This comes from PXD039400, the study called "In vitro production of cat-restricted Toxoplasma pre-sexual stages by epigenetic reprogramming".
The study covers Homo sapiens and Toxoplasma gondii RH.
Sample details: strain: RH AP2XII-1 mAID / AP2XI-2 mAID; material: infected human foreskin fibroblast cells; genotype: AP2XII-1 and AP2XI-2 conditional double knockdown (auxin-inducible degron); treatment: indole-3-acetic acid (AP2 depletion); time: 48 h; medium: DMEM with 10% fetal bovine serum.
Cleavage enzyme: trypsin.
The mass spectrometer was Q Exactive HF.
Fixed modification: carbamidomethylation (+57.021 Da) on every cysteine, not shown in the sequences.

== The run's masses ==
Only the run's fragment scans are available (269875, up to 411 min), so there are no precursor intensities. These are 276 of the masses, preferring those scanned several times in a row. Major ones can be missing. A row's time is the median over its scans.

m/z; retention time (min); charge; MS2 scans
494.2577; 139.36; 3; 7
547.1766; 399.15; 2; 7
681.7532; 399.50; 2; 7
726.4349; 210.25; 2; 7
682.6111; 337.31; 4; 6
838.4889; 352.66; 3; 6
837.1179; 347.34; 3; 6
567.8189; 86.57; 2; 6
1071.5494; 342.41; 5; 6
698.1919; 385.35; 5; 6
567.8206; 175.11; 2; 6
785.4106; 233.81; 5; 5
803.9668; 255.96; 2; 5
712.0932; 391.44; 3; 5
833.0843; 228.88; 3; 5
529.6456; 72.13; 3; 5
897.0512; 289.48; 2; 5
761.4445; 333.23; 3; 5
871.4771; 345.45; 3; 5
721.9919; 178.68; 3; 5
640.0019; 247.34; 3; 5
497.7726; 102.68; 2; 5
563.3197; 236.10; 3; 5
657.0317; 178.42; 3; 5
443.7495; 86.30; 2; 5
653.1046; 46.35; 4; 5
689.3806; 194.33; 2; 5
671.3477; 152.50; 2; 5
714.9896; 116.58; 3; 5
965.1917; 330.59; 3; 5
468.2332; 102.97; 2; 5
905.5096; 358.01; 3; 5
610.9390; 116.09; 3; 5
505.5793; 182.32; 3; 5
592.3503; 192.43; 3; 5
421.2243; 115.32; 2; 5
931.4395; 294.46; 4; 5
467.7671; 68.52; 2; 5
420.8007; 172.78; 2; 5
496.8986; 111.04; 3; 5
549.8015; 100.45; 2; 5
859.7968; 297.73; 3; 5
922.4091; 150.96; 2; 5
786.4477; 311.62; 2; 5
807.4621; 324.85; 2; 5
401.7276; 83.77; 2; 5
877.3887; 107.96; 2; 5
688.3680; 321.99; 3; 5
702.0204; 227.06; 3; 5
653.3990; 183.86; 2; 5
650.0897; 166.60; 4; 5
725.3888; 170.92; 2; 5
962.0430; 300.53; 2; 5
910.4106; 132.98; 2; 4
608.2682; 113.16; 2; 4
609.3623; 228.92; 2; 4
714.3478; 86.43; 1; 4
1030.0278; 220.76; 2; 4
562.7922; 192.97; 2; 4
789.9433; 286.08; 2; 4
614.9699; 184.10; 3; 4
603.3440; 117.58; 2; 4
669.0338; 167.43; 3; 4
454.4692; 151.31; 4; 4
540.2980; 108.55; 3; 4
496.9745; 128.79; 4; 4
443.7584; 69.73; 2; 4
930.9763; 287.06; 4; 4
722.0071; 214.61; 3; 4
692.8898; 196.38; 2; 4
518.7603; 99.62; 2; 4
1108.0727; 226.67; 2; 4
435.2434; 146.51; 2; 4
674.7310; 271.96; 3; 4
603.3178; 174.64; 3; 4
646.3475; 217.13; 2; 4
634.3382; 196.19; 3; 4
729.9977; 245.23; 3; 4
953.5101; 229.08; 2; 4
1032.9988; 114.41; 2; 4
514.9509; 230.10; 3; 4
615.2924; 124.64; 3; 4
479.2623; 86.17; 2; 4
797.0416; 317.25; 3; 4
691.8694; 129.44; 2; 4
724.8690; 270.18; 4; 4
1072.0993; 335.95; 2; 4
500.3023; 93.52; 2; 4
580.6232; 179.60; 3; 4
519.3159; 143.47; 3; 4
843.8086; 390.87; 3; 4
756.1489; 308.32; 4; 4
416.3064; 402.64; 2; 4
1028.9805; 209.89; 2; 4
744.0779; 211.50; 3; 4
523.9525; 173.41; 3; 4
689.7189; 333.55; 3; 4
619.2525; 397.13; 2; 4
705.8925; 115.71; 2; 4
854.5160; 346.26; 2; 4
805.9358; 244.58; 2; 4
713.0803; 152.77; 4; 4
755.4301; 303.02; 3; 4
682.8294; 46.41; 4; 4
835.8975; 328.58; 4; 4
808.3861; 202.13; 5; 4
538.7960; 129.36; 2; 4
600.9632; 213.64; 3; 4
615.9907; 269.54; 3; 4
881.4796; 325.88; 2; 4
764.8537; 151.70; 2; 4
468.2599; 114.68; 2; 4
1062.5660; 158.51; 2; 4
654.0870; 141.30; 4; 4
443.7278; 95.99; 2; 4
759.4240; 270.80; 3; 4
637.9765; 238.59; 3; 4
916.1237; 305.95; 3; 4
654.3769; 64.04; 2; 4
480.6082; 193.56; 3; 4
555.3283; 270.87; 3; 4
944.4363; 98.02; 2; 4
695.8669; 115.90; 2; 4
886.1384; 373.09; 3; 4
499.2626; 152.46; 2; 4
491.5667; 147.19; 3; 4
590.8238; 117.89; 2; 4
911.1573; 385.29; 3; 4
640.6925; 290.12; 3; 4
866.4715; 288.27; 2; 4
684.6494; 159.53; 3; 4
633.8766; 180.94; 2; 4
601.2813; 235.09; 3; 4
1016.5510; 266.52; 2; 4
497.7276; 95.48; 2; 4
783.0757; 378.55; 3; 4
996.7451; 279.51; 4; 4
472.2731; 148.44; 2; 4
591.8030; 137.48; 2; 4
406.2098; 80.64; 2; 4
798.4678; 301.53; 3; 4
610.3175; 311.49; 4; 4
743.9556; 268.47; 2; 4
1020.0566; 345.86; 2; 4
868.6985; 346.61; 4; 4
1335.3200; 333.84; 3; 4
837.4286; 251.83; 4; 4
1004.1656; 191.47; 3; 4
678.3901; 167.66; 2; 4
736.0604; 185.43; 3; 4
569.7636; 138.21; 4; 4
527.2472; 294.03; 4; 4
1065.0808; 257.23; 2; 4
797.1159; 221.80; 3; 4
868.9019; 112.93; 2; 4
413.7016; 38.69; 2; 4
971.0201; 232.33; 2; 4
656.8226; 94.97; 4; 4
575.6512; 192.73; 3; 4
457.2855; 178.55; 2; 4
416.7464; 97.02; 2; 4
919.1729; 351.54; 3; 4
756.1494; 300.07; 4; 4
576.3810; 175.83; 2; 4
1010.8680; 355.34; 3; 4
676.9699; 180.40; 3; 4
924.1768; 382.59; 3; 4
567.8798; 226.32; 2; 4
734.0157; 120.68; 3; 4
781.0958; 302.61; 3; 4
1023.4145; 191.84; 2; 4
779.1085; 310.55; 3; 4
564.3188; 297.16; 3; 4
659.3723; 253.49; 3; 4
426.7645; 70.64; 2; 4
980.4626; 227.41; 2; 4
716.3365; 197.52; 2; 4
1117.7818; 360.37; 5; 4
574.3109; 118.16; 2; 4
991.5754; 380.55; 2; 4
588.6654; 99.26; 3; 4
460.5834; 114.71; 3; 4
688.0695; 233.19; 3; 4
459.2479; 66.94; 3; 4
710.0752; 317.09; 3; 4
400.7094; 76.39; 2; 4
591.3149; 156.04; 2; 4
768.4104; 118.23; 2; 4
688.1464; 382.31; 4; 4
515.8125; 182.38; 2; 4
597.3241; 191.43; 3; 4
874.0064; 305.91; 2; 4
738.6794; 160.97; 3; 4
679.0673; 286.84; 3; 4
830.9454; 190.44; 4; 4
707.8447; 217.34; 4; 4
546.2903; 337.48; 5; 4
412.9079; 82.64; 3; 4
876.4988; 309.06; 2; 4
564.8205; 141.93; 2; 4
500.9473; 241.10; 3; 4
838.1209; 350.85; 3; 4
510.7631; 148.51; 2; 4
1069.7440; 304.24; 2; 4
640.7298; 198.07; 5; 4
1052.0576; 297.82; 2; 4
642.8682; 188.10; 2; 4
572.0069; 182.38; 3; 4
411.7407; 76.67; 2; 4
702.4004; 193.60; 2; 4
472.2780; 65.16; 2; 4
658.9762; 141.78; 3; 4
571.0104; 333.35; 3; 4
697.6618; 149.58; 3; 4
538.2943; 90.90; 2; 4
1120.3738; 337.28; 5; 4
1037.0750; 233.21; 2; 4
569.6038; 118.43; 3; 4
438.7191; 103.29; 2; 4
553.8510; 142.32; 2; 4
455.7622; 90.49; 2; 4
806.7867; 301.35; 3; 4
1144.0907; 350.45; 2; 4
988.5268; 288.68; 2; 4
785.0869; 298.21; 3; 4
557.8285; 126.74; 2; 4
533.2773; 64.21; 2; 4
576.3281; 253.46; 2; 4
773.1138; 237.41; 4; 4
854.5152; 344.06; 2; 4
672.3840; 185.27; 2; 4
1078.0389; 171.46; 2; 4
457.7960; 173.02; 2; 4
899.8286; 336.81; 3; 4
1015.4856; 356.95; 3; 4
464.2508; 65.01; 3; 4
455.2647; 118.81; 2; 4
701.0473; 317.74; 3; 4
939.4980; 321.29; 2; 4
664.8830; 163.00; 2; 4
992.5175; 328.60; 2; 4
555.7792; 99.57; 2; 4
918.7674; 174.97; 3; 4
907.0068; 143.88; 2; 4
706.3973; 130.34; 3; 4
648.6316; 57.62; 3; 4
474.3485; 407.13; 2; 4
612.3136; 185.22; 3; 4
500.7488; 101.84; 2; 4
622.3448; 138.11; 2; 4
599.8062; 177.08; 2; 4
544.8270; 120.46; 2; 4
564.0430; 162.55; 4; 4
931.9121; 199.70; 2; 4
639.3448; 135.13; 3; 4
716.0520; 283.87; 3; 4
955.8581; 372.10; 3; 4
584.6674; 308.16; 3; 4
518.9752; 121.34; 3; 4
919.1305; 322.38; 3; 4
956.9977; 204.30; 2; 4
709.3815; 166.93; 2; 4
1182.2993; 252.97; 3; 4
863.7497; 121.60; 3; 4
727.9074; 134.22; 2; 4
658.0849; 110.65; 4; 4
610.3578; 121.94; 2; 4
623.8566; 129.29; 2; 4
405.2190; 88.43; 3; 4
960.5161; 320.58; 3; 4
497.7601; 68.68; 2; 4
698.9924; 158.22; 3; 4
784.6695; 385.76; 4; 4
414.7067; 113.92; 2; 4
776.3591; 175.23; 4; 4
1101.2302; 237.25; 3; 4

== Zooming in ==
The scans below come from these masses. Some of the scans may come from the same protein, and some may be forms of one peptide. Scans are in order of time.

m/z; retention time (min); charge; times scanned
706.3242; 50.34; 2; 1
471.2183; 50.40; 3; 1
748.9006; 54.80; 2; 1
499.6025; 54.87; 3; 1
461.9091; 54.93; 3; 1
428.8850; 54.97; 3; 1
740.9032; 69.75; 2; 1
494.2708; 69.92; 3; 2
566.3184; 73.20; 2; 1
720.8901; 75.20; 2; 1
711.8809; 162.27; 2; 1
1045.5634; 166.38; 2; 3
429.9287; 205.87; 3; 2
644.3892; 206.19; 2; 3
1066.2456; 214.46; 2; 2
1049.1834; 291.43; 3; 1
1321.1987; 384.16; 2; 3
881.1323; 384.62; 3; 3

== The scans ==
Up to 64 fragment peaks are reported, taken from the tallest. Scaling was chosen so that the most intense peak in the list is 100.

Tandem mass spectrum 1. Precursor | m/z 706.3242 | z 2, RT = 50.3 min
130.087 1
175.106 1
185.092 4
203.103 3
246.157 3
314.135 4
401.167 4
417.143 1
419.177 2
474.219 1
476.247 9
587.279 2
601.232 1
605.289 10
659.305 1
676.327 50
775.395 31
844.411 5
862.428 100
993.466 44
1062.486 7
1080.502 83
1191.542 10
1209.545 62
Assignment: TTESMSVAETEAR (very high, 99%)
From: cAMP-dependent protein kinase (TGRH88_021190, Q1JSD9, Toxoplasma gondii)
Identified fragments: 246.16 is y2, 476.25 is y4, 605.29 is y5, 676.33 is y6, 775.40 is y7, 862.43 is y8, 993.47 is y9, 1080.50 is y10, 1209.55 is y11, 203.10 is b2, 419.18 is b4, 587.28 is y5-H2O, 659.31 is y6-NH3, 844.41 is y8-H2O, 1062.49 is y10-H2O, 1191.54 is y11-H2O, 185.09 is b2-H2O, 314.14 is b3-H2O, 401.17 is b4-H2O, 175.11 is a2

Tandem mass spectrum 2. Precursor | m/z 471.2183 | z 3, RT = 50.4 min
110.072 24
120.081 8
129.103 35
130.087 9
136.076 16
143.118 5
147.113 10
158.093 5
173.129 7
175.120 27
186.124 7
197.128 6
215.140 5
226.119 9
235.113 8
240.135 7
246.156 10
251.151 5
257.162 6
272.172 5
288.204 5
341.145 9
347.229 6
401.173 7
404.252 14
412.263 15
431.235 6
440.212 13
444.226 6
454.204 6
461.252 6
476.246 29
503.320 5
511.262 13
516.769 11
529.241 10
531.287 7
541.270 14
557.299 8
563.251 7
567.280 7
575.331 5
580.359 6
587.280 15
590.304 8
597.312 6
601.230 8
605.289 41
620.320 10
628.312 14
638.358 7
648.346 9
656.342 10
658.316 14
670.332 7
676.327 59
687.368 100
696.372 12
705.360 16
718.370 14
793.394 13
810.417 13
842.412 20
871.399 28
The same neutral mass as scan 1, at another charge and at about the same time. Recurring here: scan 1's y2, y4, y5 and y6.
Assignment: TTESMSVAETEAR (high, 90%)
From: cAMP-dependent protein kinase (TGRH88_021190, Q1JSD9, Toxoplasma gondii)
Identified fragments: 175.12 is y1, 246.16 is y2, 476.25 is y4, 605.29 is y5, 676.33 is y6, 158.09 is y1-NH3, 587.28 is y5-H2O, 658.32 is y6-H2O

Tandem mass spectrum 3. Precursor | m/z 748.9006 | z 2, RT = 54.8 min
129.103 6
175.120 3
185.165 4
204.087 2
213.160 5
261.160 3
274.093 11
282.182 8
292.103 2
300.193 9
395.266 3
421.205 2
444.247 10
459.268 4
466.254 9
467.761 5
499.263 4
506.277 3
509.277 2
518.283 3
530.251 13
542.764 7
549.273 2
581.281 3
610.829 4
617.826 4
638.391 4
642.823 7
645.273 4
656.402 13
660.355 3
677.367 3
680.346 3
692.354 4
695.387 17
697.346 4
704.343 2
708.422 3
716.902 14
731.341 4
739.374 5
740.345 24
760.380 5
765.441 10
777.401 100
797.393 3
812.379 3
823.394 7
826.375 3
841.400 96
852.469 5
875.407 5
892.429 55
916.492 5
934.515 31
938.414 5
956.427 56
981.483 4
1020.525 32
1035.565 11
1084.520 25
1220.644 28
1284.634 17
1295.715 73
Assignment: IVSLKDPVDAM(+15.99)HR (very high, 99%)
From: cAMP-dependent protein kinase (TGRH88_021190, Q1JSD9, Toxoplasma gondii)
Identified fragments: 175.12 is y1, 530.25 is y4, 645.27 is y5, 841.40 is y7, 421.21 is y7^2+, 956.43 is y8, 1084.52 is y9, 542.76 is y9^2+, 1284.63 is y11, 642.82 is y11^2+, 692.35 is y12^2+, 213.16 is b2, 300.19 is b3, 656.40 is b6, 466.25 is y4-CH4SO, 581.28 is y5-CH4SO, 680.35 is y6-CH4SO, 777.40 is y7-CH4SO, 823.39 is y7-H2O, 892.43 is y8-CH4SO, 938.41 is y8-H2O, 1020.53 is y9-CH4SO, 1220.64 is y11-CH4SO, 610.83 is y11-CH4SO^2+, 660.36 is y12-CH4SO^2+, 282.18 is b3-H2O, 395.27 is b4-H2O, 638.39 is b6-H2O, 185.17 is a2, 716.90 is precursor-CH4SO^2+, 444.25 is SLKD internal

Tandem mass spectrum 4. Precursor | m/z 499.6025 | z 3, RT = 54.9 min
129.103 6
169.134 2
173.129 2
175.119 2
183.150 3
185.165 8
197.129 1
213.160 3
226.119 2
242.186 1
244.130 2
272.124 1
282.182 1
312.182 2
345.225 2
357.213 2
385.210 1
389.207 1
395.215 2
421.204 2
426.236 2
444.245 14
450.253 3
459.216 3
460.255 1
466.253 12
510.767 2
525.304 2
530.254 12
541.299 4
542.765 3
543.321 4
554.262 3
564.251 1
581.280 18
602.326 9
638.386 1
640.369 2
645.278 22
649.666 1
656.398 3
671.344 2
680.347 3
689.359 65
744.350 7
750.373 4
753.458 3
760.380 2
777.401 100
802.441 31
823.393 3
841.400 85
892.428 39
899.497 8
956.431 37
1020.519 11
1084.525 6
Same neutral mass as scan 3, at another charge and at about the same time. Recurring here: that scan's y1, y4, y5, y7, y7^2+, y8, y9 and y9^2+.
Assignment: IVSLKDPVDAM(+15.99)HR (very high, 99%)
From: cAMP-dependent protein kinase (TGRH88_021190, Q1JSD9, Toxoplasma gondii)
Identified fragments: 175.12 is y1, 312.18 is y2, 459.22 is y3, 530.25 is y4, 645.28 is y5, 744.35 is y6, 841.40 is y7, 421.20 is y7^2+, 956.43 is y8, 1084.53 is y9, 542.77 is y9^2+, 213.16 is b2, 656.40 is b6, 753.46 is b7, 395.22 is y3-CH4SO, 466.25 is y4-CH4SO, 581.28 is y5-CH4SO, 680.35 is y6-CH4SO, 777.40 is y7-CH4SO, 823.39 is y7-H2O, 389.21 is y7-CH4SO^2+, 892.43 is y8-CH4SO, 510.77 is y9-CH4SO^2+, 282.18 is b3-H2O, 638.39 is b6-H2O, 185.17 is a2, 357.21 is LKD internal, 444.25 is SLKD internal

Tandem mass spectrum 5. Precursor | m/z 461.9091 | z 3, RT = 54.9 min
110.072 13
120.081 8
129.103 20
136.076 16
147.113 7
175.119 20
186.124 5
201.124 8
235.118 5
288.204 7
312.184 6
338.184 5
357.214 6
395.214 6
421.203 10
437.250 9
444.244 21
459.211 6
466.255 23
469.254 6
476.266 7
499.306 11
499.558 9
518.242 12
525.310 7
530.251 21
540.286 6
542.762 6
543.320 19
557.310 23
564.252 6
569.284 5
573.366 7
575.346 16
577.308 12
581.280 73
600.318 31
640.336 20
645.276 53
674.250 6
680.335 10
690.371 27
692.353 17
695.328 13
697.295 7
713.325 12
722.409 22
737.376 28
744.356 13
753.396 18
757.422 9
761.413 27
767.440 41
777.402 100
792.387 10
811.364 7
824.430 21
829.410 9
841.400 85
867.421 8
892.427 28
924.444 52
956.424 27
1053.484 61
Relative to scan 4, the neutral mass is about 113.08 Da lighter. Recurring here: scan 4's y3, y4, y5, y6, y7, y7^2+, y8 and y9^2+. Moved by the same mass: that scan's b6 to 543.32 (b5 here).
Assignment: VSLKDPVDAM(+15.99)HR (very high, 99%)
From: cAMP-dependent protein kinase (TGRH88_021190, Q1JSD9, Toxoplasma gondii)
Identified fragments: 175.12 is y1, 312.18 is y2, 459.21 is y3, 530.25 is y4, 645.28 is y5, 744.36 is y6, 841.40 is y7, 421.20 is y7^2+, 956.42 is y8, 542.76 is y9^2+, 543.32 is b5, 395.21 is y3-CH4SO, 466.26 is y4-CH4SO, 581.28 is y5-CH4SO, 777.40 is y7-CH4SO, 892.43 is y8-CH4SO, 525.31 is b5-H2O, 722.41 is b7-NH3, 692.35 is precursor^2+, 357.21 is LKD internal, 444.24 is SLKD internal, 110.07 is imm(H)

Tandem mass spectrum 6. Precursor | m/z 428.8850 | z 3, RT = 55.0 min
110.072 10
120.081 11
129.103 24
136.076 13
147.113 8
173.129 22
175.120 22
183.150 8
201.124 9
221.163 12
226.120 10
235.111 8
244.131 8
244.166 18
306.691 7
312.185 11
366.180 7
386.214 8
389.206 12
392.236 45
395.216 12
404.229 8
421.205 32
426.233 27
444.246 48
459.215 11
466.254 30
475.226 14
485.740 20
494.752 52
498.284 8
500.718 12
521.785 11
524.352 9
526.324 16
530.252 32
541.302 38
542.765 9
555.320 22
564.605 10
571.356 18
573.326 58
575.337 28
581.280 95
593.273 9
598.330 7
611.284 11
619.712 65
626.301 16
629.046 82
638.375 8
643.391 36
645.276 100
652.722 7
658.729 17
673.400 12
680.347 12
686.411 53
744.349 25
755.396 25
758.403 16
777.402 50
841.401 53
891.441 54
Compared with scan 5, this peptide measures about 99.07 Da lighter. The peaks in common include that scan's y1, y3, y4, y5, y6, y7, y7^2+ and y9^2+. Shifted by that mass: that scan's b5 to 444.25 (b4 here).
Assignment: SLKDPVDAM(+15.99)HR (very high, 99%)
From: cAMP-dependent protein kinase (TGRH88_021190, Q1JSD9, Toxoplasma gondii)
Identified fragments: 175.12 is y1, 459.22 is y3, 530.25 is y4, 645.28 is y5, 744.35 is y6, 841.40 is y7, 421.21 is y7^2+, 542.77 is y9^2+, 201.12 is b2, 444.25 is b4, 541.30 is b5, 755.40 is b7, 395.22 is y3-CH4SO, 466.25 is y4-CH4SO, 581.28 is y5-CH4SO, 680.35 is y6-CH4SO, 777.40 is y7-CH4SO, 389.21 is y7-CH4SO^2+, 426.23 is b4-H2O, 173.13 is a2, 110.07 is imm(H)

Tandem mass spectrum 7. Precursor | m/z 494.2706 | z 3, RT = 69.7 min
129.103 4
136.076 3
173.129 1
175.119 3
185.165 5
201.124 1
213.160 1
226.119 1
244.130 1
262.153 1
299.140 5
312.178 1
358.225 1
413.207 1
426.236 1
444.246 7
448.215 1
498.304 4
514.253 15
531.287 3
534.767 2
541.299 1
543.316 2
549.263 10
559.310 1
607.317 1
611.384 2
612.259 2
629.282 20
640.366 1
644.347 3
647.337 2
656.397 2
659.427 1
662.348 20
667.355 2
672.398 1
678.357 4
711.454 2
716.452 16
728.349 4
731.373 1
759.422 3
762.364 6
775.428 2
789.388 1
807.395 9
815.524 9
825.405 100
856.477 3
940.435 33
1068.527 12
Relative to scan 4, this peptide measures about 16.00 Da lighter. Recurring here: scan 4's b2, b6, y1 and y2. Shifted by that mass, divided by the ion's charge: that scan's y4 to 514.25, y5 to 629.28, y6 to 728.35, y7 to 825.41, y7^2+ to 413.21.
Assignment: IVSLKDPVDAMHR (very high, 99%)
From: cAMP-dependent protein kinase (TGRH88_021190, Q1JSD9, Toxoplasma gondii)
Identified fragments: 175.12 is y1, 312.18 is y2, 514.25 is y4, 629.28 is y5, 728.35 is y6, 825.41 is y7, 413.21 is y7^2+, 940.44 is y8, 1068.53 is y9, 534.77 is y9^2+, 213.16 is b2, 656.40 is b6, 612.26 is y5-NH3, 807.40 is y7-H2O, 185.17 is a2, 173.13 is SL-CO internal, 201.12 is SL internal, 244.13 is KD internal, 444.25 is SLKD internal

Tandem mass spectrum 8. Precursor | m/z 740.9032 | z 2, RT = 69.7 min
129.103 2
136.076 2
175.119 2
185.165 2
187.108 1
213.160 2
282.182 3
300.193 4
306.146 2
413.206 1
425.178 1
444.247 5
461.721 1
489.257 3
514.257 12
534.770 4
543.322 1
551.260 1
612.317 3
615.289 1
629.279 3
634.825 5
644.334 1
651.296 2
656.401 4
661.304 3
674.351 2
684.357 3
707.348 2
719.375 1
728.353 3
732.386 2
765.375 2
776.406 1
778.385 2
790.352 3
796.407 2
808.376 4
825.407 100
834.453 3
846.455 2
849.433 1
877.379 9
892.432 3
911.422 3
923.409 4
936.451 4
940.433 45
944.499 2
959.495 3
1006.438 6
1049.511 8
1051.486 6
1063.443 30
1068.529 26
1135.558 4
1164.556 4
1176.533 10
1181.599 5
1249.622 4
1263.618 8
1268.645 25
Same neutral mass as scan 7, at another charge and at about the same time. Recurring here: that scan's y4, y5, y6, y7, y7^2+, y8, y9 and y9^2+.
Assignment: IVSLKDPVDAMHR (very high, 99%)
From: cAMP-dependent protein kinase (TGRH88_021190, Q1JSD9, Toxoplasma gondii)
Identified fragments: 175.12 is y1, 514.26 is y4, 629.28 is y5, 728.35 is y6, 825.41 is y7, 413.21 is y7^2+, 940.43 is y8, 1068.53 is y9, 534.77 is y9^2+, 1268.65 is y11, 634.83 is y11^2+, 684.36 is y12^2+, 213.16 is b2, 300.19 is b3, 656.40 is b6, 808.38 is y7-NH3, 923.41 is y8-NH3, 282.18 is b3-H2O, 185.17 is a2, 732.39 is precursor-NH3^2+, 187.11 is VS internal, 444.25 is SLKD internal, 651.30 is PVDAMH internal
Likely interfering peptide: AAYLGESEGDWAGR, charge 2, m/z 741.34; its peaks: 306.15 is b3, 489.26 is y4, 661.30 is y6, 790.35 is y7, 877.38 is y8, 1063.44 is y10, 1176.53 is y11

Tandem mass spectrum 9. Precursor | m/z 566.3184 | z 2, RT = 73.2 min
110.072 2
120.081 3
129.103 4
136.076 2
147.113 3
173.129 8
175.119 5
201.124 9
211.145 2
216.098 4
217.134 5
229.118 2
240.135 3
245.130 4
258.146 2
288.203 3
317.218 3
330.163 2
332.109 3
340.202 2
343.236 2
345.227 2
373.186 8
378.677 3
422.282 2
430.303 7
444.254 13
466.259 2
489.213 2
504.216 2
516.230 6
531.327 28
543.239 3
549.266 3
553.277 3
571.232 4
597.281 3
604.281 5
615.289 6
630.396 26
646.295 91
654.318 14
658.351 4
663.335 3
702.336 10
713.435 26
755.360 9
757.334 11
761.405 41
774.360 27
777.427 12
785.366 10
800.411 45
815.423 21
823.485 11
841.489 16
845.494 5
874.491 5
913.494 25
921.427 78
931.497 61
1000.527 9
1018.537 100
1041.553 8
Assignment: ISGIDSELAVK (very high, 99%)
From: cAMP-dependent protein kinase (TGRH88_021190, Q1JSD9, Toxoplasma gondii)
Identified fragments: 147.11 is y1, 317.22 is y3, 430.30 is y4, 761.41 is y7, 874.49 is y8, 931.50 is y9, 466.26 is y9^2+, 1018.54 is y10, 201.12 is b2, 258.15 is b3, 702.34 is b7, 815.42 is b8, 129.10 is y1-H2O, 913.49 is y9-H2O, 1000.53 is y10-H2O, 240.14 is b3-H2O, 173.13 is a2, 332.11 is DSE internal

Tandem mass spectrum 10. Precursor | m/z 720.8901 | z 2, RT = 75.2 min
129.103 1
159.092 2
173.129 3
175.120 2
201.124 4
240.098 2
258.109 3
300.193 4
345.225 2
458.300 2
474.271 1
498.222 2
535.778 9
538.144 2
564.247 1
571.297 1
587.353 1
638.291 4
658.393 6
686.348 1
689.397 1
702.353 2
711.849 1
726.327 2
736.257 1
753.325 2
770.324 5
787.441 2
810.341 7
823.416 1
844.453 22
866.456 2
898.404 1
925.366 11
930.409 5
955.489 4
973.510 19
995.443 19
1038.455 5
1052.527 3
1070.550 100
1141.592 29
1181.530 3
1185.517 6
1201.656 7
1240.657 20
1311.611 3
Assignment: TVVAPEGEALEVAR (very high, 99%)
From: cAMP-dependent protein kinase (TGRH88_021190, Q1JSD9, Toxoplasma gondii)
Identified fragments: 175.12 is y1, 345.23 is y3, 474.27 is y4, 587.35 is y5, 658.39 is y6, 787.44 is y7, 844.45 is y8, 1070.55 is y10, 535.78 is y10^2+, 1141.59 is y11, 571.30 is y11^2+, 1240.66 is y12, 201.12 is b2, 300.19 is b3, 955.49 is y9-H2O, 173.13 is a2, 240.10 is GEA-H2O internal, 258.11 is GEA internal

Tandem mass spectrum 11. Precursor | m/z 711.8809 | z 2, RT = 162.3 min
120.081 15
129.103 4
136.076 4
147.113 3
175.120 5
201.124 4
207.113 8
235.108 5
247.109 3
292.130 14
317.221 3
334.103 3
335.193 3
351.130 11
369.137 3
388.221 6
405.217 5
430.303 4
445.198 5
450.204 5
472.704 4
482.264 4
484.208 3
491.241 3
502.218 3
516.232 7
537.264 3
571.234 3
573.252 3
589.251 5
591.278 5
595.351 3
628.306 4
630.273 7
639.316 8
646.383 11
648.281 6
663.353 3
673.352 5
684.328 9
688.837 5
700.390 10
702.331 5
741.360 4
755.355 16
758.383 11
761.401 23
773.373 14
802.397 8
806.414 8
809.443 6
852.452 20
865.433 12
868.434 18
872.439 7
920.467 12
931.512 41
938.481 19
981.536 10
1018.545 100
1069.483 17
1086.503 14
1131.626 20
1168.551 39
Relative to scan 9, the neutral mass is about 291.12 Da heavier. Recurring here: scan 9's y1, y3, y4, y7, y9 and y10.
Assignment: SGFISGIDSELAVK (very high, 99%)
From: cAMP-dependent protein kinase (TGRH88_021190, Q1JSD9, Toxoplasma gondii)
Identified fragments: 147.11 is y1, 317.22 is y3, 430.30 is y4, 646.38 is y6, 761.40 is y7, 931.51 is y9, 1018.55 is y10, 1131.63 is y11, 292.13 is b3, 405.22 is b4, 129.10 is y1-H2O, 445.20 is IDSE internal, 120.08 is imm(F)

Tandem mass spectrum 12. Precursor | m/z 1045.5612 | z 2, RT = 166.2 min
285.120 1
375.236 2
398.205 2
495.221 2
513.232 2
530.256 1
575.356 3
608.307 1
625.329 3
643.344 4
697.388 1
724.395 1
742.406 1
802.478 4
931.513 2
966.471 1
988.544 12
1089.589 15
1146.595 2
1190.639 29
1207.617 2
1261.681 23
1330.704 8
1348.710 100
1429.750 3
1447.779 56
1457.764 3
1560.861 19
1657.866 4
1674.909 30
Assignment: SGASINLVSATTGEQVTVSLR (very high, 99%)
From: cAMP-dependent protein kinase (TGRH88_021190, Q1JSD9, Toxoplasma gondii)
Identified fragments: 375.24 is y3, 575.36 is y5, 802.48 is y7, 931.51 is y8, 988.54 is y9, 1089.59 is y10, 1190.64 is y11, 1261.68 is y12, 1348.71 is y13, 1447.78 is y14, 724.40 is y14^2+, 1560.86 is y15, 1674.91 is y16, 530.26 is b6, 643.34 is b7, 742.41 is b8, 1330.70 is y13-H2O, 1429.75 is y14-H2O, 1657.87 is y16-NH3, 285.12 is b4-H2O, 398.21 is b5-H2O, 513.23 is b6-NH3, 625.33 is b7-H2O

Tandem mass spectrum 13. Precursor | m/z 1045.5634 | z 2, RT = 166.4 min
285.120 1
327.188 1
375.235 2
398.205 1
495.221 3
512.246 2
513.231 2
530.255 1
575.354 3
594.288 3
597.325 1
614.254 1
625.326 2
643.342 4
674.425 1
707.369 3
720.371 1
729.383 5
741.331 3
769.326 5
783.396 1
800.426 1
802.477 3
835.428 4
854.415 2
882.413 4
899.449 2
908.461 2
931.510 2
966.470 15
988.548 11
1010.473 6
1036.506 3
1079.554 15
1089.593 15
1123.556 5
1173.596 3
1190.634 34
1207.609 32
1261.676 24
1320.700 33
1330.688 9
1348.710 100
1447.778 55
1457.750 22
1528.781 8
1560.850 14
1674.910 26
Same precursor as scan 12 and at about the same time. The peaks in common include that scan's y9, y10, y11, y12, y13, y14, y15 and y16.
Assignment: SGASINLVSATTGEQVTVSLR (very high, 99%)
From: cAMP-dependent protein kinase (TGRH88_021190, Q1JSD9, Toxoplasma gondii)
Identified fragments: 375.24 is y3, 575.35 is y5, 674.43 is y6, 802.48 is y7, 931.51 is y8, 988.55 is y9, 1089.59 is y10, 1190.63 is y11, 1261.68 is y12, 1348.71 is y13, 1447.78 is y14, 1560.85 is y15, 1674.91 is y16, 530.26 is b6, 643.34 is b7, 1173.60 is y11-NH3, 1330.69 is y13-H2O, 285.12 is b4-H2O, 398.21 is b5-H2O, 512.25 is b6-H2O, 513.23 is b6-NH3, 625.33 is b7-H2O

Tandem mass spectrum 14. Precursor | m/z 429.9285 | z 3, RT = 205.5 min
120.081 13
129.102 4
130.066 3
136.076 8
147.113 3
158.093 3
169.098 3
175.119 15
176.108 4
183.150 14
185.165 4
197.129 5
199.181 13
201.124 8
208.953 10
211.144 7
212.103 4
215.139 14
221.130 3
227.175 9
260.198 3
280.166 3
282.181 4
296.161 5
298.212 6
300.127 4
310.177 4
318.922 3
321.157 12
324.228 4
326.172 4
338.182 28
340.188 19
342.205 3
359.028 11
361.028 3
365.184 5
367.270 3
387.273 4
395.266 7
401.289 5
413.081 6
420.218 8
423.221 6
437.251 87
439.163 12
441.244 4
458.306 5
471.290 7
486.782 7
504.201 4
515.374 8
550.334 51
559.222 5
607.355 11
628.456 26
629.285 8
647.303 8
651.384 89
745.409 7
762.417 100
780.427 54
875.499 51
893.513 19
Assignment: LLAPIETLVYR (very high, 99%)
From: cAMP-dependent protein kinase (TGRH88_021190, Q1JSD9, Toxoplasma gondii)
Identified fragments: 175.12 is y1, 338.18 is y2, 437.25 is y3, 550.33 is y4, 651.38 is y5, 780.43 is y6, 893.51 is y7, 227.18 is b2, 298.21 is b3, 395.27 is b4, 158.09 is y1-NH3, 321.16 is y2-NH3, 762.42 is y6-H2O, 875.50 is y7-H2O, 486.78 is y8-H2O^2+, 199.18 is a2, 367.27 is a4, 169.10 is AP internal, 183.15 is PI-CO internal, 197.13 is TL-H2O internal, 211.14 is PI internal, 215.14 is TL internal, 282.18 is LAP internal, 340.19 is PIE internal, 136.08 is imm(Y)

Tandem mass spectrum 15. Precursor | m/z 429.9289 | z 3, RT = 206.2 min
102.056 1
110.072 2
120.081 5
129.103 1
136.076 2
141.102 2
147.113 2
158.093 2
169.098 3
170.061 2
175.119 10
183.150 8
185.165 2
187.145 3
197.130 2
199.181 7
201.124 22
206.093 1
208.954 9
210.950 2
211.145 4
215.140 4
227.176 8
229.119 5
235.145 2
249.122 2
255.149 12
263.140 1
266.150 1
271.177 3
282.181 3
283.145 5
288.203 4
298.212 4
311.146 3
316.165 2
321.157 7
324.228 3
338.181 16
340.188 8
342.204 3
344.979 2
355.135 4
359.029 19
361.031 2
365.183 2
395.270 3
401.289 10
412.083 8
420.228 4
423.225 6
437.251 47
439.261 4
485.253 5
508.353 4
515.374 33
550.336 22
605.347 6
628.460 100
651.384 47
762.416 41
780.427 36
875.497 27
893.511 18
Same precursor as scan 14. Recurring here: scan 14's b4, y1, y2, y3, y4, y5, y6 and y7.
Assignment: LLAPIETLVYR (very high, 99%)
From: cAMP-dependent protein kinase (TGRH88_021190, Q1JSD9, Toxoplasma gondii)
Identified fragments: 175.12 is y1, 338.18 is y2, 437.25 is y3, 550.34 is y4, 651.38 is y5, 780.43 is y6, 893.51 is y7, 227.18 is b2, 298.21 is b3, 395.27 is b4, 508.35 is b5, 158.09 is y1-NH3, 321.16 is y2-NH3, 420.23 is y3-NH3, 762.42 is y6-H2O, 875.50 is y7-H2O, 199.18 is a2, 141.10 is AP-CO internal, 169.10 is AP internal, 183.15 is PI-CO internal, 187.15 is TL-CO internal, 197.13 is TL-H2O internal, 211.15 is PI internal, 215.14 is TL internal, 235.15 is VY-CO internal, 263.14 is VY internal, 282.18 is LAP internal, 340.19 is PIE internal, 102.06 is imm(E), 136.08 is imm(Y)

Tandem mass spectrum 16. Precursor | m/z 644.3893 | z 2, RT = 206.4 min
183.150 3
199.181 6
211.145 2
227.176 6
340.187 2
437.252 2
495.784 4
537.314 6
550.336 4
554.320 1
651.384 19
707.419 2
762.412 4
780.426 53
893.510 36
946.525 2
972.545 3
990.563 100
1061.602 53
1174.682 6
The same neutral mass as scan 14, at another charge. Recurring here: that scan's b2, y3, y4, y5, y6 and y7.
Assignment: LLAPIETLVYR (very high, 99%)
From: cAMP-dependent protein kinase (TGRH88_021190, Q1JSD9, Toxoplasma gondii)
Identified fragments: 437.25 is y3, 550.34 is y4, 651.38 is y5, 780.43 is y6, 893.51 is y7, 990.56 is y8, 495.78 is y8^2+, 1061.60 is y9, 1174.68 is y10, 227.18 is b2, 762.41 is y6-H2O, 972.55 is y8-H2O, 199.18 is a2, 183.15 is PI-CO internal, 211.15 is PI internal, 340.19 is PIE internal, 554.32 is PIETL internal

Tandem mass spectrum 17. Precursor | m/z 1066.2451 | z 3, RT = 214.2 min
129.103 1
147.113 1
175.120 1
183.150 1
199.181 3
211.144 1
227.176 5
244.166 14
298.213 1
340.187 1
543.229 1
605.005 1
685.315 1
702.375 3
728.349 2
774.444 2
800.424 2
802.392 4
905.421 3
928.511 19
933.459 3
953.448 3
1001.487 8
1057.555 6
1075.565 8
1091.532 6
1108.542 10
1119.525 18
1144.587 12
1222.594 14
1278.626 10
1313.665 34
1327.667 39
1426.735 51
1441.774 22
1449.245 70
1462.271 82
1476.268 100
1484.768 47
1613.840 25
Assignment: LLAPIETLVYRGDGDSGEQSEGRPVVLVPK at M+2 (low, 60%)
From: cAMP-dependent protein kinase (TGRH88_021190, Q1JSD9, Toxoplasma gondii), if the peptide is right
Identified fragments: 147.11 is y1, 244.17 is y2, 1449.25 is y27^2+, 1484.77 is y28^2+, 227.18 is b2, 298.21 is b3, 1613.84 is b15, 1222.59 is b23^2+, 1426.74 is b27^2+, 1476.27 is b28^2+, 129.10 is y1-H2O, 199.18 is a2, 183.15 is PI-CO internal, 211.14 is PI internal, 340.19 is PIE internal

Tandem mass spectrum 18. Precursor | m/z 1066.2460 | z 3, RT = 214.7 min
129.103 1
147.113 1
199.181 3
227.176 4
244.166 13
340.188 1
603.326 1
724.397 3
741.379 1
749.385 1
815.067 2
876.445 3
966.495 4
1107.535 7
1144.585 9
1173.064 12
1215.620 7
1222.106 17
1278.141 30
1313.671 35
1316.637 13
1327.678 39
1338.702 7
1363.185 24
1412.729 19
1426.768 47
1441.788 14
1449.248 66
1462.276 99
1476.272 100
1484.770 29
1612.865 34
Assignment: LLAPIETLVYRGDGDSGEQSEGRPVVLVPK at M+2 (low, 60%)
From: cAMP-dependent protein kinase (TGRH88_021190, Q1JSD9, Toxoplasma gondii), if the peptide is right
Identified fragments: 147.11 is y1, 244.17 is y2, 1449.25 is y27^2+, 1484.77 is y28^2+, 227.18 is b2, 1441.79 is b13, 1426.77 is b27^2+, 1476.27 is b28^2+, 129.10 is y1-H2O, 1107.54 is b21-NH3^2+, 199.18 is a2, 340.19 is PIE internal

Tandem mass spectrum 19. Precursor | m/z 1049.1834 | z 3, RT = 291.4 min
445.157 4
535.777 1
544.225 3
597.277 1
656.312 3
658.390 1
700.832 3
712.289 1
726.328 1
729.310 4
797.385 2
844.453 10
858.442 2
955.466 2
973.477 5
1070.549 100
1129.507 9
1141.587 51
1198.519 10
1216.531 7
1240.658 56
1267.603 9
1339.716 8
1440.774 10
Relative to scan 10, the neutral mass is about 1704.76 Da heavier. Shared peaks include scan 10's y6, y8, y10, y10^2+, y11 and y12.
Assignment: N(+0.98)EEAVGQSELASLASSMTVVAPEGEALEVAR (moderate, 80%)
From: cAMP-dependent protein kinase (TGRH88_021190, Q1JSD9, Toxoplasma gondii), if the peptide is right
Identified fragments: 658.39 is y6, 844.45 is y8, 1070.55 is y10, 535.78 is y10^2+, 1141.59 is y11, 1240.66 is y12, 1339.72 is y13, 1440.77 is y14, 445.16 is b4, 544.23 is b5, 729.31 is b7, 1129.51 is b11, 1216.53 is b12, 712.29 is b7-NH3, 1198.52 is b12-H2O

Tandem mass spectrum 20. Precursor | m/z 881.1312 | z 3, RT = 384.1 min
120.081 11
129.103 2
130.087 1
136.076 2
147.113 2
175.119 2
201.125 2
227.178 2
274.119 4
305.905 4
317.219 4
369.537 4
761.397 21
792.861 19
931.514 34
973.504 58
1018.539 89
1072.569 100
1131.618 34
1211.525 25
Relative to scan 11, this peptide measures about 1218.62 Da heavier. Shared peaks include scan 11's y1, y3, y7, y9, y10 and y11.
Assignment: APLGIGEYTAVFSGFISGIDSELAVK (high, 90%)
From: cAMP-dependent protein kinase (TGRH88_021190, Q1JSD9, Toxoplasma gondii)
Identified fragments: 147.11 is y1, 317.22 is y3, 761.40 is y7, 931.51 is y9, 1018.54 is y10, 1131.62 is y11, 973.50 is b10, 1072.57 is b11, 129.10 is y1-H2O, 130.09 is y1-NH3, 201.13 is IS internal, 120.08 is imm(F), 136.08 is imm(Y)

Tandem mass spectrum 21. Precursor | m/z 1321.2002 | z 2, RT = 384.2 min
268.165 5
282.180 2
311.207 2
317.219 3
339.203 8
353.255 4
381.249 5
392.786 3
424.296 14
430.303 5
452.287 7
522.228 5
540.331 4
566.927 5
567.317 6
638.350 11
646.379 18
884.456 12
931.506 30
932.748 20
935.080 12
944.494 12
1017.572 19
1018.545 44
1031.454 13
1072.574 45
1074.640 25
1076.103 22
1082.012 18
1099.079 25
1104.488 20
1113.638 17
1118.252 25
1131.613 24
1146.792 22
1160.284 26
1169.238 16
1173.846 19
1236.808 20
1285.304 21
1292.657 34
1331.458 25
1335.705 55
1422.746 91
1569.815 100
Same neutral mass as scan 20, in a different charge state and at about the same time. Recurring here: scan 20's b11, y3, y9, y10 and y11.
Assignment: APLGIGEYTAVFSGFISGIDSELAVK (very high, 99%)
From: cAMP-dependent protein kinase (TGRH88_021190, Q1JSD9, Toxoplasma gondii)
Identified fragments: 317.22 is y3, 430.30 is y4, 646.38 is y6, 931.51 is y9, 1018.55 is y10, 1131.61 is y11, 1335.71 is y13, 1422.75 is y14, 1569.82 is y15, 282.18 is b3, 339.20 is b4, 452.29 is b5, 638.35 is b7, 1072.57 is b11, 884.46 is b9-H2O, 311.21 is a4, 268.17 is PLG internal, 381.25 is PLGI internal, 567.32 is PLGIGE internal

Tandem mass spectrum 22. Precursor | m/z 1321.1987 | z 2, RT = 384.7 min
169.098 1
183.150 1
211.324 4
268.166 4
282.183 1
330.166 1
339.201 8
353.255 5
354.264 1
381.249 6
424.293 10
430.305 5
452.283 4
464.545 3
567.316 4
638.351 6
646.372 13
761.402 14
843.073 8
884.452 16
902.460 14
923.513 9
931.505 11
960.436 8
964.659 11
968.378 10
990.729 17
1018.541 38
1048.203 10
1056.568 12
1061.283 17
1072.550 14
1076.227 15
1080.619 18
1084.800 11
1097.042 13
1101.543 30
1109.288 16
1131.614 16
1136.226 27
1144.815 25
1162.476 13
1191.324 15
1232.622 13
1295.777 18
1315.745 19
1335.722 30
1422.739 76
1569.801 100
Same precursor as scan 21. Recurring here: scan 21's y4, y6, y9, y10, y11, y13, y14 and y15.
Assignment: APLGIGEYTAVFSGFISGIDSELAVK (very high, 99%)
From: cAMP-dependent protein kinase (TGRH88_021190, Q1JSD9, Toxoplasma gondii)
Identified fragments: 430.31 is y4, 646.37 is y6, 761.40 is y7, 931.51 is y9, 1018.54 is y10, 1131.61 is y11, 1335.72 is y13, 1422.74 is y14, 1569.80 is y15, 169.10 is b2, 282.18 is b3, 339.20 is b4, 452.28 is b5, 638.35 is b7, 902.46 is b9, 1072.55 is b11, 884.45 is b9-H2O, 424.29 is a5, 268.17 is PLG internal, 330.17 is SEL internal, 381.25 is PLGI internal, 567.32 is PLGIGE internal

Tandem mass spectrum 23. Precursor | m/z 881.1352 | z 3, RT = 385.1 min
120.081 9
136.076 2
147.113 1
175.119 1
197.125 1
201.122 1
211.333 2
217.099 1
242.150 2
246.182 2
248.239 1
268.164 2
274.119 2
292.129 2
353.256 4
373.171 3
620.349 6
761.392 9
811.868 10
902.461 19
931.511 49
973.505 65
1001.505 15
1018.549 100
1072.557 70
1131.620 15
The same neutral mass as scan 22, in a different charge state and at about the same time. Recurring here: that scan's b9, b11, y7, y9, y10 and y11.
Assignment: APLGIGEYTAVFSGFISGIDSELAVK (high, 90%)
From: cAMP-dependent protein kinase (TGRH88_021190, Q1JSD9, Toxoplasma gondii)
Identified fragments: 147.11 is y1, 246.18 is y2, 761.39 is y7, 931.51 is y9, 1018.55 is y10, 1131.62 is y11, 902.46 is b9, 973.51 is b10, 1072.56 is b11, 1001.51 is y10-NH3, 620.35 is b7-H2O, 201.12 is IS internal, 268.16 is PLG internal, 274.12 is FSG-H2O internal, 292.13 is FSG internal, 373.17 is SGID internal, 120.08 is imm(F), 136.08 is imm(Y)

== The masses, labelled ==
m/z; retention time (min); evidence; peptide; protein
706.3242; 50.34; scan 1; TTESMSVAETEAR; cAMP-dependent protein kinase (Q1JSD9)
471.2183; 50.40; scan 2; TTESMSVAETEAR; cAMP-dependent protein kinase (Q1JSD9)
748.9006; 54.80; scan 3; IVSLKDPVDAM(+15.99)HR; cAMP-dependent protein kinase (Q1JSD9)
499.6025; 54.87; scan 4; IVSLKDPVDAM(+15.99)HR; cAMP-dependent protein kinase (Q1JSD9)
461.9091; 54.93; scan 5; VSLKDPVDAM(+15.99)HR; cAMP-dependent protein kinase (Q1JSD9)
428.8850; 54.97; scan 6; SLKDPVDAM(+15.99)HR; cAMP-dependent protein kinase (Q1JSD9)
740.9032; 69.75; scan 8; IVSLKDPVDAMHR; cAMP-dependent protein kinase (Q1JSD9)
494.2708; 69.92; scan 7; IVSLKDPVDAMHR; cAMP-dependent protein kinase (Q1JSD9)
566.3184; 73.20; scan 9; ISGIDSELAVK; cAMP-dependent protein kinase (Q1JSD9)
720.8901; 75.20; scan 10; TVVAPEGEALEVAR; cAMP-dependent protein kinase (Q1JSD9)
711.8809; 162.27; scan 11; SGFISGIDSELAVK; cAMP-dependent protein kinase (Q1JSD9)
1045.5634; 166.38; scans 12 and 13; SGASINLVSATTGEQVTVSLR; cAMP-dependent protein kinase (Q1JSD9)
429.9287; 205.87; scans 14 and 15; LLAPIETLVYR; cAMP-dependent protein kinase (Q1JSD9)
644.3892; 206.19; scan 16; LLAPIETLVYR; cAMP-dependent protein kinase (Q1JSD9)
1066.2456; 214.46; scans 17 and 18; LLAPIETLVYRGDGDSGEQSEGRPVVLVPK at M+2 (uncertain); cAMP-dependent protein kinase (Q1JSD9), if the peptide is right
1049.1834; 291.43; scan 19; N(+0.98)EEAVGQSELASLASSMTVVAPEGEALEVAR (uncertain); cAMP-dependent protein kinase (Q1JSD9), if the peptide is right
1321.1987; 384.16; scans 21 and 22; APLGIGEYTAVFSGFISGIDSELAVK; cAMP-dependent protein kinase (Q1JSD9)
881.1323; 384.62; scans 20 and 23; APLGIGEYTAVFSGFISGIDSELAVK; cAMP-dependent protein kinase (Q1JSD9)

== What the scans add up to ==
- Scans 1, 2, 3, 4, 5, 6, 7, 8, 9, 10, 11, 12, 13, 14, 15, 16, 20, 21, 22 and 23: 10 peptides of cAMP-dependent protein kinase (TGRH88_021190, Q1JSD9, Toxoplasma gondii). These scans cover residues 224-237, 243-289, 295-307, 311-323 and 326-336 of its 571 residues. Scans 17, 18 and 19 may belong here too.